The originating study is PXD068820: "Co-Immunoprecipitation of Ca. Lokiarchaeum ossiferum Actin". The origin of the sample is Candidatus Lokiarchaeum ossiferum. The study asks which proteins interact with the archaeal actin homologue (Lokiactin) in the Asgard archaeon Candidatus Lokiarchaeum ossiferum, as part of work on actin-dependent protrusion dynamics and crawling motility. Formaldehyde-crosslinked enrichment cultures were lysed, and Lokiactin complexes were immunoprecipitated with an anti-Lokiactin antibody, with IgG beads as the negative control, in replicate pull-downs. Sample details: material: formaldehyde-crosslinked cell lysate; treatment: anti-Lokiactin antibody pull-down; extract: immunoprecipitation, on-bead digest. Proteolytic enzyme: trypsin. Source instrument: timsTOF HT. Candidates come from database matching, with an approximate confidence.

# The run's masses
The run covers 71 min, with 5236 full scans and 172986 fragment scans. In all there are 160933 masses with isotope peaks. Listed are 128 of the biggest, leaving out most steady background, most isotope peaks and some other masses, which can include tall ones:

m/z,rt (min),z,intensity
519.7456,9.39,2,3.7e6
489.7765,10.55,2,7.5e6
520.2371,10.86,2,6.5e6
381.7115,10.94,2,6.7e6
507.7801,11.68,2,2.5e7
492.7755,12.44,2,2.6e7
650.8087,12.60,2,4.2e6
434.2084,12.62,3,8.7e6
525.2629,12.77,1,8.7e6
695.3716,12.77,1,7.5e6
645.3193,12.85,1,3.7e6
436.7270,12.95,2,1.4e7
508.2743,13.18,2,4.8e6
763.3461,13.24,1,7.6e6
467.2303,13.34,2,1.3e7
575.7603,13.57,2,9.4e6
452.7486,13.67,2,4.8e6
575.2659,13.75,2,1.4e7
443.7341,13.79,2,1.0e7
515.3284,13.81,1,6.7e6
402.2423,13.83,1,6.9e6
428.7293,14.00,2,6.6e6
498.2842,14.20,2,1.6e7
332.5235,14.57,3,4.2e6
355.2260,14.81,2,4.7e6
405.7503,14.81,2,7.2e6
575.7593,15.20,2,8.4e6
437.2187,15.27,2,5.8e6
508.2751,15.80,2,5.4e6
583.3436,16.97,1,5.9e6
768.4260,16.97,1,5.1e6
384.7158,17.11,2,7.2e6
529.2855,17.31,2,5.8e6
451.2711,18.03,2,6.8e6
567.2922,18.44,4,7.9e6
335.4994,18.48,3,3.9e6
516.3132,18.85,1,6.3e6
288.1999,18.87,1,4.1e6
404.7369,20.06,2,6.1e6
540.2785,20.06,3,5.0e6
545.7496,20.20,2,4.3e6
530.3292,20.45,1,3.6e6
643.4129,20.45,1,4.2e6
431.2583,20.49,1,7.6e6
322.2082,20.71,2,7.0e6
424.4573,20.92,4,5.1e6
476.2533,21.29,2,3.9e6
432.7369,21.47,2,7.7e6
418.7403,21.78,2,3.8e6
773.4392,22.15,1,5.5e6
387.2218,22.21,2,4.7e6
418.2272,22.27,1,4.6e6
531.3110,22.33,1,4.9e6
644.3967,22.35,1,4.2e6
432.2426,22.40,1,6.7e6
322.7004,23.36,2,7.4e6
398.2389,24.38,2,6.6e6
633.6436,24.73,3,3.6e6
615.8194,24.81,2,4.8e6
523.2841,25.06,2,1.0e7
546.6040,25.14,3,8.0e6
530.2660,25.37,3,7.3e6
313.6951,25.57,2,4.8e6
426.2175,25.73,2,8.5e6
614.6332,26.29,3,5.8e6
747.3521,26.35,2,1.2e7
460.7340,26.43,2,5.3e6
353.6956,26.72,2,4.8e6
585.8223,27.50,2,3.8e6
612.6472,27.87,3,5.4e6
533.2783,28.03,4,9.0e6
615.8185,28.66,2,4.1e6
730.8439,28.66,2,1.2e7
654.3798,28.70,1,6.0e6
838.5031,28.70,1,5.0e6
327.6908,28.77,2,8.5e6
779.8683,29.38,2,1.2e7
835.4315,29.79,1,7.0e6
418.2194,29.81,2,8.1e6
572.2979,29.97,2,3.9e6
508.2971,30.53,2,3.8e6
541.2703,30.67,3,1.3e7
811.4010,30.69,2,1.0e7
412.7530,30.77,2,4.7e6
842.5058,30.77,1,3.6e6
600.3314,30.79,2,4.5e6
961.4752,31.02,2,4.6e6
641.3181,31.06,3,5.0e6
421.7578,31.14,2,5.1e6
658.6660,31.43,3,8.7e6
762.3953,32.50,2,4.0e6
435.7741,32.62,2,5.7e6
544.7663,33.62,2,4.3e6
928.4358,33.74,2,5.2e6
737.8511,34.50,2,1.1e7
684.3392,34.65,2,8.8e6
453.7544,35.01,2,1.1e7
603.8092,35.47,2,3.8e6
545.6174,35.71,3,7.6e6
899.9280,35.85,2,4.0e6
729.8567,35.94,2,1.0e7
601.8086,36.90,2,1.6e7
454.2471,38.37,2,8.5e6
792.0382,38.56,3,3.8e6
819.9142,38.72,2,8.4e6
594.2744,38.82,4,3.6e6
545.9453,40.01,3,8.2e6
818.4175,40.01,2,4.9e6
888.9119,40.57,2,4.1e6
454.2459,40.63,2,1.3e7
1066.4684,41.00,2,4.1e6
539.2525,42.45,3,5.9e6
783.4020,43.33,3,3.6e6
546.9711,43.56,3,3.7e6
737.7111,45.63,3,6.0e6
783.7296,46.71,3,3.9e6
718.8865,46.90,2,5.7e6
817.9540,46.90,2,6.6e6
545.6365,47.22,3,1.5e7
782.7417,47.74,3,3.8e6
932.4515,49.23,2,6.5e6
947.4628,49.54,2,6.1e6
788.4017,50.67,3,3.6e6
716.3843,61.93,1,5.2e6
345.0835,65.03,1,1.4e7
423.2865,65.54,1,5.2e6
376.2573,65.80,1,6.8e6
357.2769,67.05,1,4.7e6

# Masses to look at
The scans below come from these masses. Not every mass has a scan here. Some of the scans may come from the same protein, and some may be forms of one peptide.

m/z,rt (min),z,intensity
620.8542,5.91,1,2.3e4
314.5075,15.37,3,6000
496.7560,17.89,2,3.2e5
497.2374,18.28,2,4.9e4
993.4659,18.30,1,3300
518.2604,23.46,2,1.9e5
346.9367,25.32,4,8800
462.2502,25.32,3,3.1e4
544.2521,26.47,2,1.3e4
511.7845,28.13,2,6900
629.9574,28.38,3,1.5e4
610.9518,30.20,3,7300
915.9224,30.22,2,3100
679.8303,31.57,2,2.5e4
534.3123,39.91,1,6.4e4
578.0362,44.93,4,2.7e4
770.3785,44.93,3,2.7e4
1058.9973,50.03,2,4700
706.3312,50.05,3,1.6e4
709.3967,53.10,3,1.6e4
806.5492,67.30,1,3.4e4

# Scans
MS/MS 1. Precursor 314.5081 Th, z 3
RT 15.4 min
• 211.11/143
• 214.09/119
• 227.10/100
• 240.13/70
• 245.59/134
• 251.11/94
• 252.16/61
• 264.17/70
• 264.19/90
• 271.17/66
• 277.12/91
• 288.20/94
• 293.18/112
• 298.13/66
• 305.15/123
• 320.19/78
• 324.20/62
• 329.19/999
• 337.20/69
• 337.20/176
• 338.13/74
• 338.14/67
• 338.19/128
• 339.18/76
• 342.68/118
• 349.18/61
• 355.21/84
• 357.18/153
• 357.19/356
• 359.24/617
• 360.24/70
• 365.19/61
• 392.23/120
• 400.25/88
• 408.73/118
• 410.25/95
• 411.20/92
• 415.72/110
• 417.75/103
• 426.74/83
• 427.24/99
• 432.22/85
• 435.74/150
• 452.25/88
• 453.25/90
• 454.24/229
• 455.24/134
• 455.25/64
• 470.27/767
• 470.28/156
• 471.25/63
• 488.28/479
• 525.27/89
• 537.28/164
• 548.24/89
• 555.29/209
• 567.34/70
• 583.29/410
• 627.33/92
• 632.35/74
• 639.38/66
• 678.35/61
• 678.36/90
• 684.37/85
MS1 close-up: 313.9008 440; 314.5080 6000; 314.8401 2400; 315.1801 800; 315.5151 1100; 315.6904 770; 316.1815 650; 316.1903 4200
What it could be: {"AREPEAIR": "95%"}
Source protein: FAD-binding PCMH-type domain-containing protein (NEF87_004856, A0ABY6I174)
Fragment assignments:
ion	m/z
y3	359.24
y4	488.28
y5 2+	293.18
y7 2+	435.74
b3	357.19
b4	454.24
b5	583.29
y4-H2O	470.27
y4-NH3	471.25
y6-NH3 2+	349.18
y7-H2O 2+	426.74
b3-H2O	339.18
a3	329.19
a5	555.29
internal EP	227.10

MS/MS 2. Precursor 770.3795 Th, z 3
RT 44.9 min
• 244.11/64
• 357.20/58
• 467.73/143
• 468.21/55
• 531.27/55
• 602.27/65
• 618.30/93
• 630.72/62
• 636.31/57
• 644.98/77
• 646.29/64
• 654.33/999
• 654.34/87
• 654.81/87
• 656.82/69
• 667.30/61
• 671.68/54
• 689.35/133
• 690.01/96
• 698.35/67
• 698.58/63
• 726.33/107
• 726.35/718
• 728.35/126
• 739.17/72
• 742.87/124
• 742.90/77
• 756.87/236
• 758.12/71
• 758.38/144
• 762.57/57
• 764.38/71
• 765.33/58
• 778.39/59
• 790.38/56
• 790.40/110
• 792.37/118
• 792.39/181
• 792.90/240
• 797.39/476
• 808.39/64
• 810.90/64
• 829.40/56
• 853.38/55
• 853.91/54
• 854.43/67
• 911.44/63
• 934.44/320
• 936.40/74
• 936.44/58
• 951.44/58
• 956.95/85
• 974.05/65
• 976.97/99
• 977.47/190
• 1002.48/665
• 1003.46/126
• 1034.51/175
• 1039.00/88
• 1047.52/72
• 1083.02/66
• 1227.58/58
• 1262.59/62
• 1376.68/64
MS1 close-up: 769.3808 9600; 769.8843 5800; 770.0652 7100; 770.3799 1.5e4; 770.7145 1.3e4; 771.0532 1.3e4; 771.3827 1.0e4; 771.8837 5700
What it could be: {"GWINYRPDPYIHAPMTYSK": "99%"}
Source protein: FAD-binding PCMH-type domain-containing protein (NEF87_004856, A0ABY6I174)
Fragment assignments:
ion	m/z
y6	726.35
y7	797.39
y8	934.44
y8 2+	467.73
y9	1047.52
y11 2+	654.33
y16 2+	976.97
y17 3+	689.35
b2	244.11
b3	357.20
b6	790.40
b8	1002.48
b10	1262.59
b12 2+	756.87
b13 2+	792.39
b16 2+	956.95
y14-H2O 2+	829.40
y15-NH3 2+	911.44
precursor-H2O 3+	764.38
internal NYRP	531.27
b13 2+ iso1	792.90
y16 2+ iso1	977.47

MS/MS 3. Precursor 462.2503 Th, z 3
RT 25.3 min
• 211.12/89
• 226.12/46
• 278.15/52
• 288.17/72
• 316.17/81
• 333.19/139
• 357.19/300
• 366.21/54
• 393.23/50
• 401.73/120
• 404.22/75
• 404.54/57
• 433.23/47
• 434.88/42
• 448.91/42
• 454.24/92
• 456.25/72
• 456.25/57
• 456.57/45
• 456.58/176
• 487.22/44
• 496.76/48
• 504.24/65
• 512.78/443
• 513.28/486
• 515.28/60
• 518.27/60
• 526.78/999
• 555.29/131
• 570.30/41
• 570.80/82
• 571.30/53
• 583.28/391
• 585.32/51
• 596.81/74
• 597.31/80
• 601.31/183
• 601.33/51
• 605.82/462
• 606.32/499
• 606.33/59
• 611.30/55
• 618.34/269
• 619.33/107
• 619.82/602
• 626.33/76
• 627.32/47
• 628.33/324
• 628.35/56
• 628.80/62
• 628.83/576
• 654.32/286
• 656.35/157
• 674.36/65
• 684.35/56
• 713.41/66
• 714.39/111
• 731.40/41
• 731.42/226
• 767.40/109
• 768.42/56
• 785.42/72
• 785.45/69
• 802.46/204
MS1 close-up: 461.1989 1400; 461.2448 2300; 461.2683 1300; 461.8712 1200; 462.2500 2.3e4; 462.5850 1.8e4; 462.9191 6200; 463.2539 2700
Compared with scan 1, this peptide measures about 443.23 Da heavier. The peaks in common include that scan's b3, b4 and b5. Moved by the same mass: scan 1's y3 to 802.46 (y6 here).
What it could be: {"AREPEAIREWK": "99%"}
Source protein: FAD-binding PCMH-type domain-containing protein (NEF87_004856, A0ABY6I174)
Fragment assignments:
ion	m/z
y4	618.34
y5	731.42
y5 2+	366.21
y6	802.46
y6 2+	401.73
b3	357.19
b4	454.24
b5	583.28
b6	654.32
b7	767.40
b9 2+	526.78
b10 2+	619.82
y2-NH3	316.17
y4-NH3	601.31
y5-H2O	713.41
y5-NH3	714.39
y6-NH3	785.42
y9-H2O 2+	570.30
b2-NH3	211.12
b10-NH3 2+	611.30
a5	555.29
a6	626.33
precursor-H2O 3+	456.25
precursor-NH3 3+	456.58
internal IREW	585.32

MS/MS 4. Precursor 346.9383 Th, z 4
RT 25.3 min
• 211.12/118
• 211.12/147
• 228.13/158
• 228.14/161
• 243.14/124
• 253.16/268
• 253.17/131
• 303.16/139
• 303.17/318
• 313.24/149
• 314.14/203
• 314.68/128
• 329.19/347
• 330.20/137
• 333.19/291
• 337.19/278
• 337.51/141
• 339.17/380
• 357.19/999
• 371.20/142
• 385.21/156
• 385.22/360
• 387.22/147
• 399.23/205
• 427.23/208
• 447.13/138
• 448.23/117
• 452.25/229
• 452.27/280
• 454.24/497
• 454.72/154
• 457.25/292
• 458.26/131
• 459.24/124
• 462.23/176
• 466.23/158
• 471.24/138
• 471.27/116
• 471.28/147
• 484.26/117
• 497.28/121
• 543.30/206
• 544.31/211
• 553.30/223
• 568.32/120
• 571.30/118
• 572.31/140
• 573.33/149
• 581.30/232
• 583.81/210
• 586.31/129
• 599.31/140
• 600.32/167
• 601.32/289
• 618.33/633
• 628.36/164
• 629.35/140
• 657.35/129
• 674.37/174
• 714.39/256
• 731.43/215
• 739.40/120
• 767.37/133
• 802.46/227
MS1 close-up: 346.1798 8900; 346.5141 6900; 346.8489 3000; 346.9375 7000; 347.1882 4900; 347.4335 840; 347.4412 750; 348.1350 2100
The same neutral mass as scan 3, at another charge and at about the same time. Recurring here: that scan's b3, b4, y4, y5 and y6.
What it could be: {"AREPEAIREWK": "99%"}
Source protein: FAD-binding PCMH-type domain-containing protein (NEF87_004856, A0ABY6I174)
Fragment assignments:
ion	m/z
y2	333.19
y3	462.23
y4	618.33
y5	731.43
y6	802.46
y10 2+	657.35
b2	228.14
b3	357.19
b4	454.24
y4-H2O	600.32
y4-NH3	601.32
y5-NH3	714.39
y7-H2O 2+	457.25
b2-NH3	211.12
b3-H2O	339.17
a3	329.19
internal IRE	399.23

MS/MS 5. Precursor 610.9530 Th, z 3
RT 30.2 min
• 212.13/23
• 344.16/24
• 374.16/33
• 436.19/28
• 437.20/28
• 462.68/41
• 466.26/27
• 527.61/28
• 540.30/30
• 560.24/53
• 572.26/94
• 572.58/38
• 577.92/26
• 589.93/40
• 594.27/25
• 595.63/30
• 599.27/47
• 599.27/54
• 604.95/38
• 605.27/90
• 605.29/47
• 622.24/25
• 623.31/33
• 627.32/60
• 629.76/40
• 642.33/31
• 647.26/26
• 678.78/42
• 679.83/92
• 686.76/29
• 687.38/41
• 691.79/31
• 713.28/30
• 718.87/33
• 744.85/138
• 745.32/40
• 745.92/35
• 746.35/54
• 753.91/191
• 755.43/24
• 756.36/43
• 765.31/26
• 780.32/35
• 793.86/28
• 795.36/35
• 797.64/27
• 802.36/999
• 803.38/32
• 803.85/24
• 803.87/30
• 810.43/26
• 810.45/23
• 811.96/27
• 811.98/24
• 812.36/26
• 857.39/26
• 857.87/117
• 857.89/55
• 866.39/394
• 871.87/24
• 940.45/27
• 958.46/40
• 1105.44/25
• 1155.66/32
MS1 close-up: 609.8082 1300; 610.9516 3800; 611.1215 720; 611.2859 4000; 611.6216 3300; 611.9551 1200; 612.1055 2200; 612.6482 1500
What it could be: {"VQDMNRETTEYCLTK": "99%"}
Source protein: FAD-binding PCMH-type domain-containing protein (NEF87_004856, A0ABY6I174)
Fragment assignments:
ion	m/z
y5	627.32
y6	756.36
y8	958.46
y12 2+	744.85
y13 2+	802.36
y14 2+	866.39
b7 2+	437.20
y8-H2O	940.45
y13-NH3 2+	793.86
y14-NH3 2+	857.87
precursor-H2O 3+	604.95
precursor-NH3 3+	605.27
precursor-H2O 3+ iso1	605.29

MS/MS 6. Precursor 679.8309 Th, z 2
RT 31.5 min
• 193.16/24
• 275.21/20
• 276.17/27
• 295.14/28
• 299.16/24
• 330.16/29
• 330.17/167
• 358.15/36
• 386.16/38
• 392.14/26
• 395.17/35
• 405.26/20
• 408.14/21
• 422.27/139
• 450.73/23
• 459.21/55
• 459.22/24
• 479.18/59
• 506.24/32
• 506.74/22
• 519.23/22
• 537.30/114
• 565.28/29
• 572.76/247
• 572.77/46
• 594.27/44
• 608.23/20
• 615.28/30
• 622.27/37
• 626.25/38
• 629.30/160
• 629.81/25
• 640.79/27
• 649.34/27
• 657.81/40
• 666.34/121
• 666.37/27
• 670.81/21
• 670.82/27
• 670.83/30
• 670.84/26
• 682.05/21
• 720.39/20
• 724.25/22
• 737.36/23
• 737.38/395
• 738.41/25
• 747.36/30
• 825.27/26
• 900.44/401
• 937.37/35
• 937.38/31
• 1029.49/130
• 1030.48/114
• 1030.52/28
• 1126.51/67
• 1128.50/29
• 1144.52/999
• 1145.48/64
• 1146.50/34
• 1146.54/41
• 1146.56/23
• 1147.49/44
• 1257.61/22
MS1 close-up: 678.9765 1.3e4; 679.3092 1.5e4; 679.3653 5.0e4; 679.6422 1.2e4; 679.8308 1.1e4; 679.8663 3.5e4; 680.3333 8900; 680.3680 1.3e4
What it could be: {"TIDEYAEDFKK": "99%"}
Source protein: FAD-binding PCMH-type domain-containing protein (NEF87_004856, A0ABY6I174)
Fragment assignments:
ion	m/z
y2	275.21
y3	422.27
y4	537.30
y5	666.34
y6	737.38
y7	900.44
y7 2+	450.73
y8	1029.49
y9	1144.52
y9 2+	572.76
y10	1257.61
y10 2+	629.30
b3	330.17
b4	459.21
b5	622.27
b8	937.37
y8-H2O 2+	506.24
y8-NH3 2+	506.74
y9-H2O	1126.51
precursor-H2O 2+	670.82
internal DEYA	479.18

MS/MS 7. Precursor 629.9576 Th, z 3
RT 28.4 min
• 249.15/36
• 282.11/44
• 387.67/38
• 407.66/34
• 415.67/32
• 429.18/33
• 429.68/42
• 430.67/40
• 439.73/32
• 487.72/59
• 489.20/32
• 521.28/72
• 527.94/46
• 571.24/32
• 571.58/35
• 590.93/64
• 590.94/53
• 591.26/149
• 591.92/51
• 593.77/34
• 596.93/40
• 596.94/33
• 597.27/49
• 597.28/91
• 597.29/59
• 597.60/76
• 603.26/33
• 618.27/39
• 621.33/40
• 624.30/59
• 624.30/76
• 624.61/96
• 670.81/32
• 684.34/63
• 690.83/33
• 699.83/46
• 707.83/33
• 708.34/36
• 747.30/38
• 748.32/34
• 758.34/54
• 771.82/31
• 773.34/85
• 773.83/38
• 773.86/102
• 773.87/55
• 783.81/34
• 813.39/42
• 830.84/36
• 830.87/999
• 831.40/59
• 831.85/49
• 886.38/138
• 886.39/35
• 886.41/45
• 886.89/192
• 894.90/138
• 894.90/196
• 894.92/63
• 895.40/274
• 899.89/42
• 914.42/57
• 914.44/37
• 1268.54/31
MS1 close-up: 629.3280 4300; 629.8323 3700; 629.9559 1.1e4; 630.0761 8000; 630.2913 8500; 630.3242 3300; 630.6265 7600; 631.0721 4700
Against scan 5, the neutral mass is about 57.01 Da heavier. Moved by the same mass, divided by the ion's charge: that scan's y5 to 684.34, y6 to 813.39, y12 2+ to 773.34, y13 2+ to 830.87, y14 2+ to 894.90.
What it could be: {"VQDMNRETTEYC(cam)LTK": "99%"}
Source protein: FAD-binding PCMH-type domain-containing protein (NEF87_004856, A0ABY6I174)
Fragment assignments:
ion	m/z
y4	521.28
y5	684.34
y6	813.39
y7	914.42
y11 2+	707.83
y12 2+	773.34
y13 2+	830.87
y14 2+	894.90
y14 3+	596.94
b8 2+	487.72
y14-NH3 2+	886.39
b10-H2O 2+	593.77
y14 3+ iso1	597.27
y14 3+ iso2	597.60
y14 2+ iso1	895.40

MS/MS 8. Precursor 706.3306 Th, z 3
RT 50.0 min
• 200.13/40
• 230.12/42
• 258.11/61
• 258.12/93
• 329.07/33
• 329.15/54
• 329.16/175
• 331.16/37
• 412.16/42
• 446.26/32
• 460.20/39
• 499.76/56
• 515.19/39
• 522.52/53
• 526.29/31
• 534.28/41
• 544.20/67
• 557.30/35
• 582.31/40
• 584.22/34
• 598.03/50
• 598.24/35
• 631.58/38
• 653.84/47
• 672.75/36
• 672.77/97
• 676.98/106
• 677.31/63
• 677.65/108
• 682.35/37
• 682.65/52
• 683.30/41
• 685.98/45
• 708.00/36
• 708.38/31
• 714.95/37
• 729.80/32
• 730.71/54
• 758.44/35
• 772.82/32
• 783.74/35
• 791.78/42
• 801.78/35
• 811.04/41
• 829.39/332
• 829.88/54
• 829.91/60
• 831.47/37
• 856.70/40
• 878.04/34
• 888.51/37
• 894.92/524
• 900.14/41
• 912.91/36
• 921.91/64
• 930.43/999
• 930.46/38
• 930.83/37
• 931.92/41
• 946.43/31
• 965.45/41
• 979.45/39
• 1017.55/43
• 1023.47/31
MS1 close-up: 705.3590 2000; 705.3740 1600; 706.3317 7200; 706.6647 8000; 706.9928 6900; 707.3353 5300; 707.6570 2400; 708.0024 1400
What it could be: {"AWAMGNSHDMQDLTLEIGK": "90%"}
Source protein: FAD-binding PCMH-type domain-containing protein (NEF87_004856, A0ABY6I174)
Fragment assignments:
ion	m/z
y4	446.26
y8	888.51
y15 2+	829.39
y16 2+	894.92
y17 2+	930.43
y18 2+	1023.47
y18 3+	682.65
b2	258.12
b3	329.16
b4	460.20
b12 2+	672.77
y17-NH3 2+	921.91

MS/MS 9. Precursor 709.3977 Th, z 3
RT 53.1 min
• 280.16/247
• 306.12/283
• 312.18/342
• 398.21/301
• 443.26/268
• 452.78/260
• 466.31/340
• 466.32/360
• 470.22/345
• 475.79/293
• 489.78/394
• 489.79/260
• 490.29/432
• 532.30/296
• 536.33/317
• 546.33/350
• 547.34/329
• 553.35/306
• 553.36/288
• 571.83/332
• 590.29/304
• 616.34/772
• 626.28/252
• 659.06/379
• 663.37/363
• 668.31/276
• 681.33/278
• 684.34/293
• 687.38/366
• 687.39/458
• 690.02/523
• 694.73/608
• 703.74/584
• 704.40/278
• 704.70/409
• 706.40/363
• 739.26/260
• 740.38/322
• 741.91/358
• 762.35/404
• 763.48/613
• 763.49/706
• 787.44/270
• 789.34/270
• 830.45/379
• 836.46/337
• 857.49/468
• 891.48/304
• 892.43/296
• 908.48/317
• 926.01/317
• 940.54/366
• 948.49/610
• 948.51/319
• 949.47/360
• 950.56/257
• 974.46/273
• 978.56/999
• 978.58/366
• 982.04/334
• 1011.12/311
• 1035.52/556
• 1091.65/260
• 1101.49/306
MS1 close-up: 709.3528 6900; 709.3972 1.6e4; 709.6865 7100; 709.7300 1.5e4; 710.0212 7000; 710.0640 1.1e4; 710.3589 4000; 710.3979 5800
What it could be: {"RIPVSPLSAGLSGGFAC(cam)PVIK": "90%"}
Source protein: FAD-binding PCMH-type domain-containing protein (NEF87_004856, A0ABY6I174)
Fragment assignments:
ion	m/z
y5	616.34
y6	687.38
y8	891.48
y9	948.49
y10	1035.52
b4	466.31
b7	763.48
b10	978.58
b10 2+	489.78
b11	1091.65
b11 2+	546.33

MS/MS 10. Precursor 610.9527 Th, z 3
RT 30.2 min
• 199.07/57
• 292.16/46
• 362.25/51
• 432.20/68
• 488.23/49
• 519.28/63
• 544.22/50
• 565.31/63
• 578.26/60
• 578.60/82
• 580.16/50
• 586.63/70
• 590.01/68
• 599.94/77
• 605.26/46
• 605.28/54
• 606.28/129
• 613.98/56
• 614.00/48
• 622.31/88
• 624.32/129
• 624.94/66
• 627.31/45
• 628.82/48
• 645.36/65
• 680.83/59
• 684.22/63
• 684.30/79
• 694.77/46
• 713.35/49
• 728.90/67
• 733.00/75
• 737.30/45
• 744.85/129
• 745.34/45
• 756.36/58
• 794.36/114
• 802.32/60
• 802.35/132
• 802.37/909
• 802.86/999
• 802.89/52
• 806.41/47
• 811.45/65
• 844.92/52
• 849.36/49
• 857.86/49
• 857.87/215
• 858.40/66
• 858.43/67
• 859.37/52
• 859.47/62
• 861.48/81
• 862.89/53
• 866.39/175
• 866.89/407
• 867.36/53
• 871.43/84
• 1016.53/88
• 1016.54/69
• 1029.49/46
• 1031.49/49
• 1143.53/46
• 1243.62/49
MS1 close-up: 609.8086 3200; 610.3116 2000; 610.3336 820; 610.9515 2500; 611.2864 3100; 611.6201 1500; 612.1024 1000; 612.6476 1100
The same precursor as scan 5 and at about the same time. Shared peaks include that scan's y5, y6, y12 2+, y13 2+ and y14 2+.
What it could be: {"VQDMNRETTEYCLTK": "99%"}
Source protein: FAD-binding PCMH-type domain-containing protein (NEF87_004856, A0ABY6I174)
Fragment assignments:
ion	m/z
y5	627.31
y6	756.36
y10	1243.62
y10 2+	622.31
y12 2+	744.85
y13 2+	802.37
y14 2+	866.39
b11 2+	684.30
y14-NH3 2+	857.87
precursor-NH3 3+	605.28
y13 2+ iso1	802.86

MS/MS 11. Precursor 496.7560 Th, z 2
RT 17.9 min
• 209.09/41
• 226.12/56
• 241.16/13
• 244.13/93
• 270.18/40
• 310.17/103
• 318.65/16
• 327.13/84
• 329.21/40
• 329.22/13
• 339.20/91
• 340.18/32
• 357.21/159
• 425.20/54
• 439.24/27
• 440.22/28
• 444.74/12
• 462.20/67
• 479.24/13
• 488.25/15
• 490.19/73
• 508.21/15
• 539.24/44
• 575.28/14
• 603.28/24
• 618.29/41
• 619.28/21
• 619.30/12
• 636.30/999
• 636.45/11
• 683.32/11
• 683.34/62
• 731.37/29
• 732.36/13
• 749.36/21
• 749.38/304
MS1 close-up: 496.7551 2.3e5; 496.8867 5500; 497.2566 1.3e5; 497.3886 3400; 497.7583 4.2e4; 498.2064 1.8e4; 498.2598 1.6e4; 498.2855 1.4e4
What it could be: {"DKIPNDYK": "99%"}
Source protein: FAD-binding PCMH-type domain-containing protein (NEF87_004856, A0ABY6I174)
Fragment assignments:
ion	m/z
y2	310.17
y3	425.20
y4	539.24
y5	636.30
y5 2+	318.65
y6	749.38
y7 2+	439.24
b2	244.13
b3	357.21
b6	683.34
y5-H2O	618.29
y5-NH3	619.28
y6-H2O	731.37
y6-NH3	732.36
b2-H2O	226.12
b3-H2O	339.20
b3-NH3	340.18
a3	329.21
precursor-NH3 2+	488.25
internal PND	327.13
internal IPND	440.22
internal PNDY	490.19

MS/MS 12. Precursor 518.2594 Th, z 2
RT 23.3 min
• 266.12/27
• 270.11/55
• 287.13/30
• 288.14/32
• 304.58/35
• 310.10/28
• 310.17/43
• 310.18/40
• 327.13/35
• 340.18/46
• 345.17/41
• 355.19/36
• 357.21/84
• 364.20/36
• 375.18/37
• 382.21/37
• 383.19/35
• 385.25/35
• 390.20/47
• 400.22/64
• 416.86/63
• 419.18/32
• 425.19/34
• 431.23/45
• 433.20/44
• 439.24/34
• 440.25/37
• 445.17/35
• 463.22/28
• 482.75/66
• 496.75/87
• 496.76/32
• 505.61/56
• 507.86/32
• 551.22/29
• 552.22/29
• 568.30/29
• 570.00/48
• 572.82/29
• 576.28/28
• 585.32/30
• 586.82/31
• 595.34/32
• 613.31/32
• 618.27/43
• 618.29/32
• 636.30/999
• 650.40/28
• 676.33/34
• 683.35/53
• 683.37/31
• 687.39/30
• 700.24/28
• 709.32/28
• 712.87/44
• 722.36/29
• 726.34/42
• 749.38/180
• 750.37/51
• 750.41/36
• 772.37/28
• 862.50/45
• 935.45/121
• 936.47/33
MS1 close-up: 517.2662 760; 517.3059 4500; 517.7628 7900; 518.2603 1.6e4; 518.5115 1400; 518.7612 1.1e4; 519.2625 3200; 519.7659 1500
Relative to scan 11, this peptide measures about 43.01 Da heavier. Recurring here: scan 11's y2, y5, y6 and y7 2+. Moved by the same mass: scan 11's b2 to 287.13, b3 to 400.22, b6 to 726.34.
What it could be: {"(carb)-DKIPNDYK": "80%", "something else": "20%"}
Source protein: FAD-binding PCMH-type domain-containing protein (NEF87_004856, A0ABY6I174), if the peptide is right
Fragment assignments:
ion	m/z
y2	310.18
y5	636.30
y6	749.38
y7 2+	439.24
b2	287.13
b3	400.22
b6	726.34
y5-H2O	618.29
b2-NH3	270.11
b3-H2O	382.21
b3-NH3	383.19
b6-NH3	709.32
internal PND	327.13

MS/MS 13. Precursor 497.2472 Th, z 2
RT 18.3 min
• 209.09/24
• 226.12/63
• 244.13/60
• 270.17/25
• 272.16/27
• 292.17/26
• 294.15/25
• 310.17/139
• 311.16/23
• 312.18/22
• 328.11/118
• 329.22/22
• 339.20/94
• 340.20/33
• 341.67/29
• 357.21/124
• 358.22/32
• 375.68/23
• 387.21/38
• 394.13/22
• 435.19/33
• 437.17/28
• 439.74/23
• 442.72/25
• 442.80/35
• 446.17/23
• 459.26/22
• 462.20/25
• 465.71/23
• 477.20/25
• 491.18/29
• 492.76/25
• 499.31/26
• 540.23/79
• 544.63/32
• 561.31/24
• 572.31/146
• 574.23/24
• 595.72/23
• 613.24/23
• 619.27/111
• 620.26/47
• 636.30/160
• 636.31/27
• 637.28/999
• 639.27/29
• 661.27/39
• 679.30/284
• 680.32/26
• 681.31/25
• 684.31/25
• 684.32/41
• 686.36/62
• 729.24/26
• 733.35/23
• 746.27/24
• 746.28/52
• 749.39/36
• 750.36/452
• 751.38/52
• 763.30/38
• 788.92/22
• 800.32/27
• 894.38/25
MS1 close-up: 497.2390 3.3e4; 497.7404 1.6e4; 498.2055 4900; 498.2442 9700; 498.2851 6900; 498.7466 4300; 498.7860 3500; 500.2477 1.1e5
Against scan 11, the neutral mass is about 0.98 Da heavier. Recurring here: scan 11's b2, b3 and y2. Moved by the same mass, divided by the ion's charge: scan 11's b6 to 684.32, y4 to 540.23, y5 to 637.28, y6 to 750.36, y7 2+ to 439.74.
What it could be: {"DKIPN(deam)DYK": "90%"}
Source protein: FAD-binding PCMH-type domain-containing protein (NEF87_004856, A0ABY6I174)
Fragment assignments:
ion	m/z
y2	310.17
y4	540.23
y5	637.28
y6	750.36
y6 2+	375.68
y7 2+	439.74
b2	244.13
b3	357.21
b6	684.32
y5-H2O	619.27
y5-NH3	620.26
y6-NH3	733.35
b2-H2O	226.12
b3-H2O	339.20
a3	329.22
internal PN(deam)D	328.11

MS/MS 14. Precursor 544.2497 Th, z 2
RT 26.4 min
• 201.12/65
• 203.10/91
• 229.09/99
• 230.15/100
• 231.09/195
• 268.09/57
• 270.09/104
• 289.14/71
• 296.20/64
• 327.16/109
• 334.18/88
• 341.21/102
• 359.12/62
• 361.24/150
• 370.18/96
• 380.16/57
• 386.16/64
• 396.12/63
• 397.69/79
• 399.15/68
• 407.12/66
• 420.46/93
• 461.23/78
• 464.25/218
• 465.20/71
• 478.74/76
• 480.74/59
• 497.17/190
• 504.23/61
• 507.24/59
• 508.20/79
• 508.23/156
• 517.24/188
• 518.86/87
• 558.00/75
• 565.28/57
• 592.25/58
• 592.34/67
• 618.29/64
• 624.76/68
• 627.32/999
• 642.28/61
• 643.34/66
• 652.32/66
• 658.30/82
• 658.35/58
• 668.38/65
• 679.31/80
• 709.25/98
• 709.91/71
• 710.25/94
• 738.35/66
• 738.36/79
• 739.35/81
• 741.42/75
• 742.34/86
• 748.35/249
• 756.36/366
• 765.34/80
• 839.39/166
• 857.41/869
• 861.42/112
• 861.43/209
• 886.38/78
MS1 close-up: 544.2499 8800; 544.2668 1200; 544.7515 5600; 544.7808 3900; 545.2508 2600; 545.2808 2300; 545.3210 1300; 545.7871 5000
What it could be: {"ETTEYCLTK": "99%"}
Source protein: FAD-binding PCMH-type domain-containing protein (NEF87_004856, A0ABY6I174)
Fragment assignments:
ion	m/z
y3	361.24
y4	464.25
y5	627.32
y6	756.36
y7	857.41
b2	231.09
y2-H2O	230.15
y6-H2O	738.35
y6-NH3 2+	370.18
y7-H2O	839.39
b6-H2O	709.25
internal TEYC	497.17

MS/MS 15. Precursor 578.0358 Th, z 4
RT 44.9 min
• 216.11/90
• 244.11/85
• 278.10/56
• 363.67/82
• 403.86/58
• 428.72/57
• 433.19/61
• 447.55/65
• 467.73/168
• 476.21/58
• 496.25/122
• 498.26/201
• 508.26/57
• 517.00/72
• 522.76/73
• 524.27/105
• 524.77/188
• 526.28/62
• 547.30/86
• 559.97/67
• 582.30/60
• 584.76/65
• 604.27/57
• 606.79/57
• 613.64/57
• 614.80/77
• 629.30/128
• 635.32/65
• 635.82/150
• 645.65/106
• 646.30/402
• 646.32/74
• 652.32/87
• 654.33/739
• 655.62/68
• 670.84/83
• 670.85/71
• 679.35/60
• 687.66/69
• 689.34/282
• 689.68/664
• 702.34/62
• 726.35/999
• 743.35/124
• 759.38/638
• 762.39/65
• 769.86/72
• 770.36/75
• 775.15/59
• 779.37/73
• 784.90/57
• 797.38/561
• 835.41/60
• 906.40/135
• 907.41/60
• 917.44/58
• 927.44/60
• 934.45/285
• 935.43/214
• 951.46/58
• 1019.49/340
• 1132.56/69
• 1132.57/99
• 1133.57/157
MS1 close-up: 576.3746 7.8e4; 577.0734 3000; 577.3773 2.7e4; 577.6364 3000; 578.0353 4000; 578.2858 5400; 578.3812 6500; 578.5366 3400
Same neutral mass as scan 2, in a different charge state and at about the same time. Recurring here: that scan's b2, y6, y7, y8, y8 2+, y11 2+ and y17 3+.
What it could be: {"GWINYRPDPYIHAPMTYSK": "99%"}
Source protein: FAD-binding PCMH-type domain-containing protein (NEF87_004856, A0ABY6I174)
Fragment assignments:
ion	m/z
y4	498.26
y5	629.30
y6	726.35
y6 2+	363.67
y7	797.38
y8	934.45
y8 2+	467.73
y9 2+	524.27
y11 2+	654.33
y15 3+	613.64
y17 3+	689.34
b2	244.11
y7-H2O	779.37
y8-NH3	917.44
a2	216.11
internal INYR	547.30
internal PYIHA	582.30
internal PYIHAP	679.35
y17 3+ iso1	689.68

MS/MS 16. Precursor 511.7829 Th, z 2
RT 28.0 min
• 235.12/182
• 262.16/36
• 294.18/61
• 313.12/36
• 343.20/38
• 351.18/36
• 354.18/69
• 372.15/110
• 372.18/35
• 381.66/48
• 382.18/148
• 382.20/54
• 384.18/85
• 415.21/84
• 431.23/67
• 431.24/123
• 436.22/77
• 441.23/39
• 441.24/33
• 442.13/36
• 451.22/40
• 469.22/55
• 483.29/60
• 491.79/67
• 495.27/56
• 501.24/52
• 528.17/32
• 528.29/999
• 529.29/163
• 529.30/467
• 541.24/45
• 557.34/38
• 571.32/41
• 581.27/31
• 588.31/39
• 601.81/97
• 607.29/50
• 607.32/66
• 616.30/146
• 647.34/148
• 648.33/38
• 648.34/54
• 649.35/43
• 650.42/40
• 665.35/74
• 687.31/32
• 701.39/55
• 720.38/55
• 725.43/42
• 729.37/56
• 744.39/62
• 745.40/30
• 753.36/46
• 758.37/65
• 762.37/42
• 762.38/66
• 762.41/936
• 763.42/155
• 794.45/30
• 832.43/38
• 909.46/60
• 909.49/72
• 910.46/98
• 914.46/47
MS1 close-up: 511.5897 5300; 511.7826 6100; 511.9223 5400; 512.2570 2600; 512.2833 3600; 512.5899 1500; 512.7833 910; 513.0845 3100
What it could be: {"IFPHPHFK": "99%"}
Source protein: FAD-binding PCMH-type domain-containing protein (NEF87_004856, A0ABY6I174)
Fragment assignments:
ion	m/z
y2	294.18
y3	431.24
y4	528.29
y5	665.35
y6	762.41
y7	909.46
b4	495.27
b6	729.37
y5-NH3	648.33
internal FPH	382.18
internal PHPHF	616.30

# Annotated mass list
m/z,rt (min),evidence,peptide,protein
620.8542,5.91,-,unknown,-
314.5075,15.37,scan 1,AREPEAIR,FAD-binding PCMH-type domain-containing protein (A0ABY6I174)
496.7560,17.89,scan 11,DKIPNDYK,FAD-binding PCMH-type domain-containing protein (A0ABY6I174)
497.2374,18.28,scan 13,DKIPN(deam)DYK,FAD-binding PCMH-type domain-containing protein (A0ABY6I174)
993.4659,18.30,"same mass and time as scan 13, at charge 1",DKIPN(deam)DYK,FAD-binding PCMH-type domain-containing protein (A0ABY6I174)
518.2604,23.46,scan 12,(carb)-DKIPNDYK (uncertain),"FAD-binding PCMH-type domain-containing protein (A0ABY6I174), if the peptide is right"
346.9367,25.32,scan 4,AREPEAIREWK,FAD-binding PCMH-type domain-containing protein (A0ABY6I174)
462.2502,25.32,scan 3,AREPEAIREWK,FAD-binding PCMH-type domain-containing protein (A0ABY6I174)
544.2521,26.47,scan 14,ETTEYCLTK,FAD-binding PCMH-type domain-containing protein (A0ABY6I174)
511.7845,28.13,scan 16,IFPHPHFK,FAD-binding PCMH-type domain-containing protein (A0ABY6I174)
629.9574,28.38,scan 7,VQDMNRETTEYC(cam)LTK,FAD-binding PCMH-type domain-containing protein (A0ABY6I174)
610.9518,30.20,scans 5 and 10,VQDMNRETTEYCLTK,FAD-binding PCMH-type domain-containing protein (A0ABY6I174)
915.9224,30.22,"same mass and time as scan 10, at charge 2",VQDMNRETTEYCLTK,FAD-binding PCMH-type domain-containing protein (A0ABY6I174)
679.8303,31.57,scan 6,TIDEYAEDFKK,FAD-binding PCMH-type domain-containing protein (A0ABY6I174)
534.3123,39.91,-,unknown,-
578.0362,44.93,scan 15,GWINYRPDPYIHAPMTYSK,FAD-binding PCMH-type domain-containing protein (A0ABY6I174)
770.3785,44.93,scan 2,GWINYRPDPYIHAPMTYSK,FAD-binding PCMH-type domain-containing protein (A0ABY6I174)
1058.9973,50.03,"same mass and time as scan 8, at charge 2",AWAMGNSHDMQDLTLEIGK,FAD-binding PCMH-type domain-containing protein (A0ABY6I174)
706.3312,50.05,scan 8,AWAMGNSHDMQDLTLEIGK,FAD-binding PCMH-type domain-containing protein (A0ABY6I174)
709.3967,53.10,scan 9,RIPVSPLSAGLSGGFAC(cam)PVIK,FAD-binding PCMH-type domain-containing protein (A0ABY6I174)
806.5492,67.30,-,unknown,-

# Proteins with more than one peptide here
- Scans 1, 2, 3, 4, 5, 6, 7, 8, 9, 10, 11, 13, 14, 15 and 16: 10 peptides of FAD-binding PCMH-type domain-containing protein (NEF87_004856, A0ABY6I174). These scans cover residues 69-89, 228-235, 239-257, 284-291, 321-331, 334-344 and 433-466 of its 495 residues. Scan 12 may belong here too.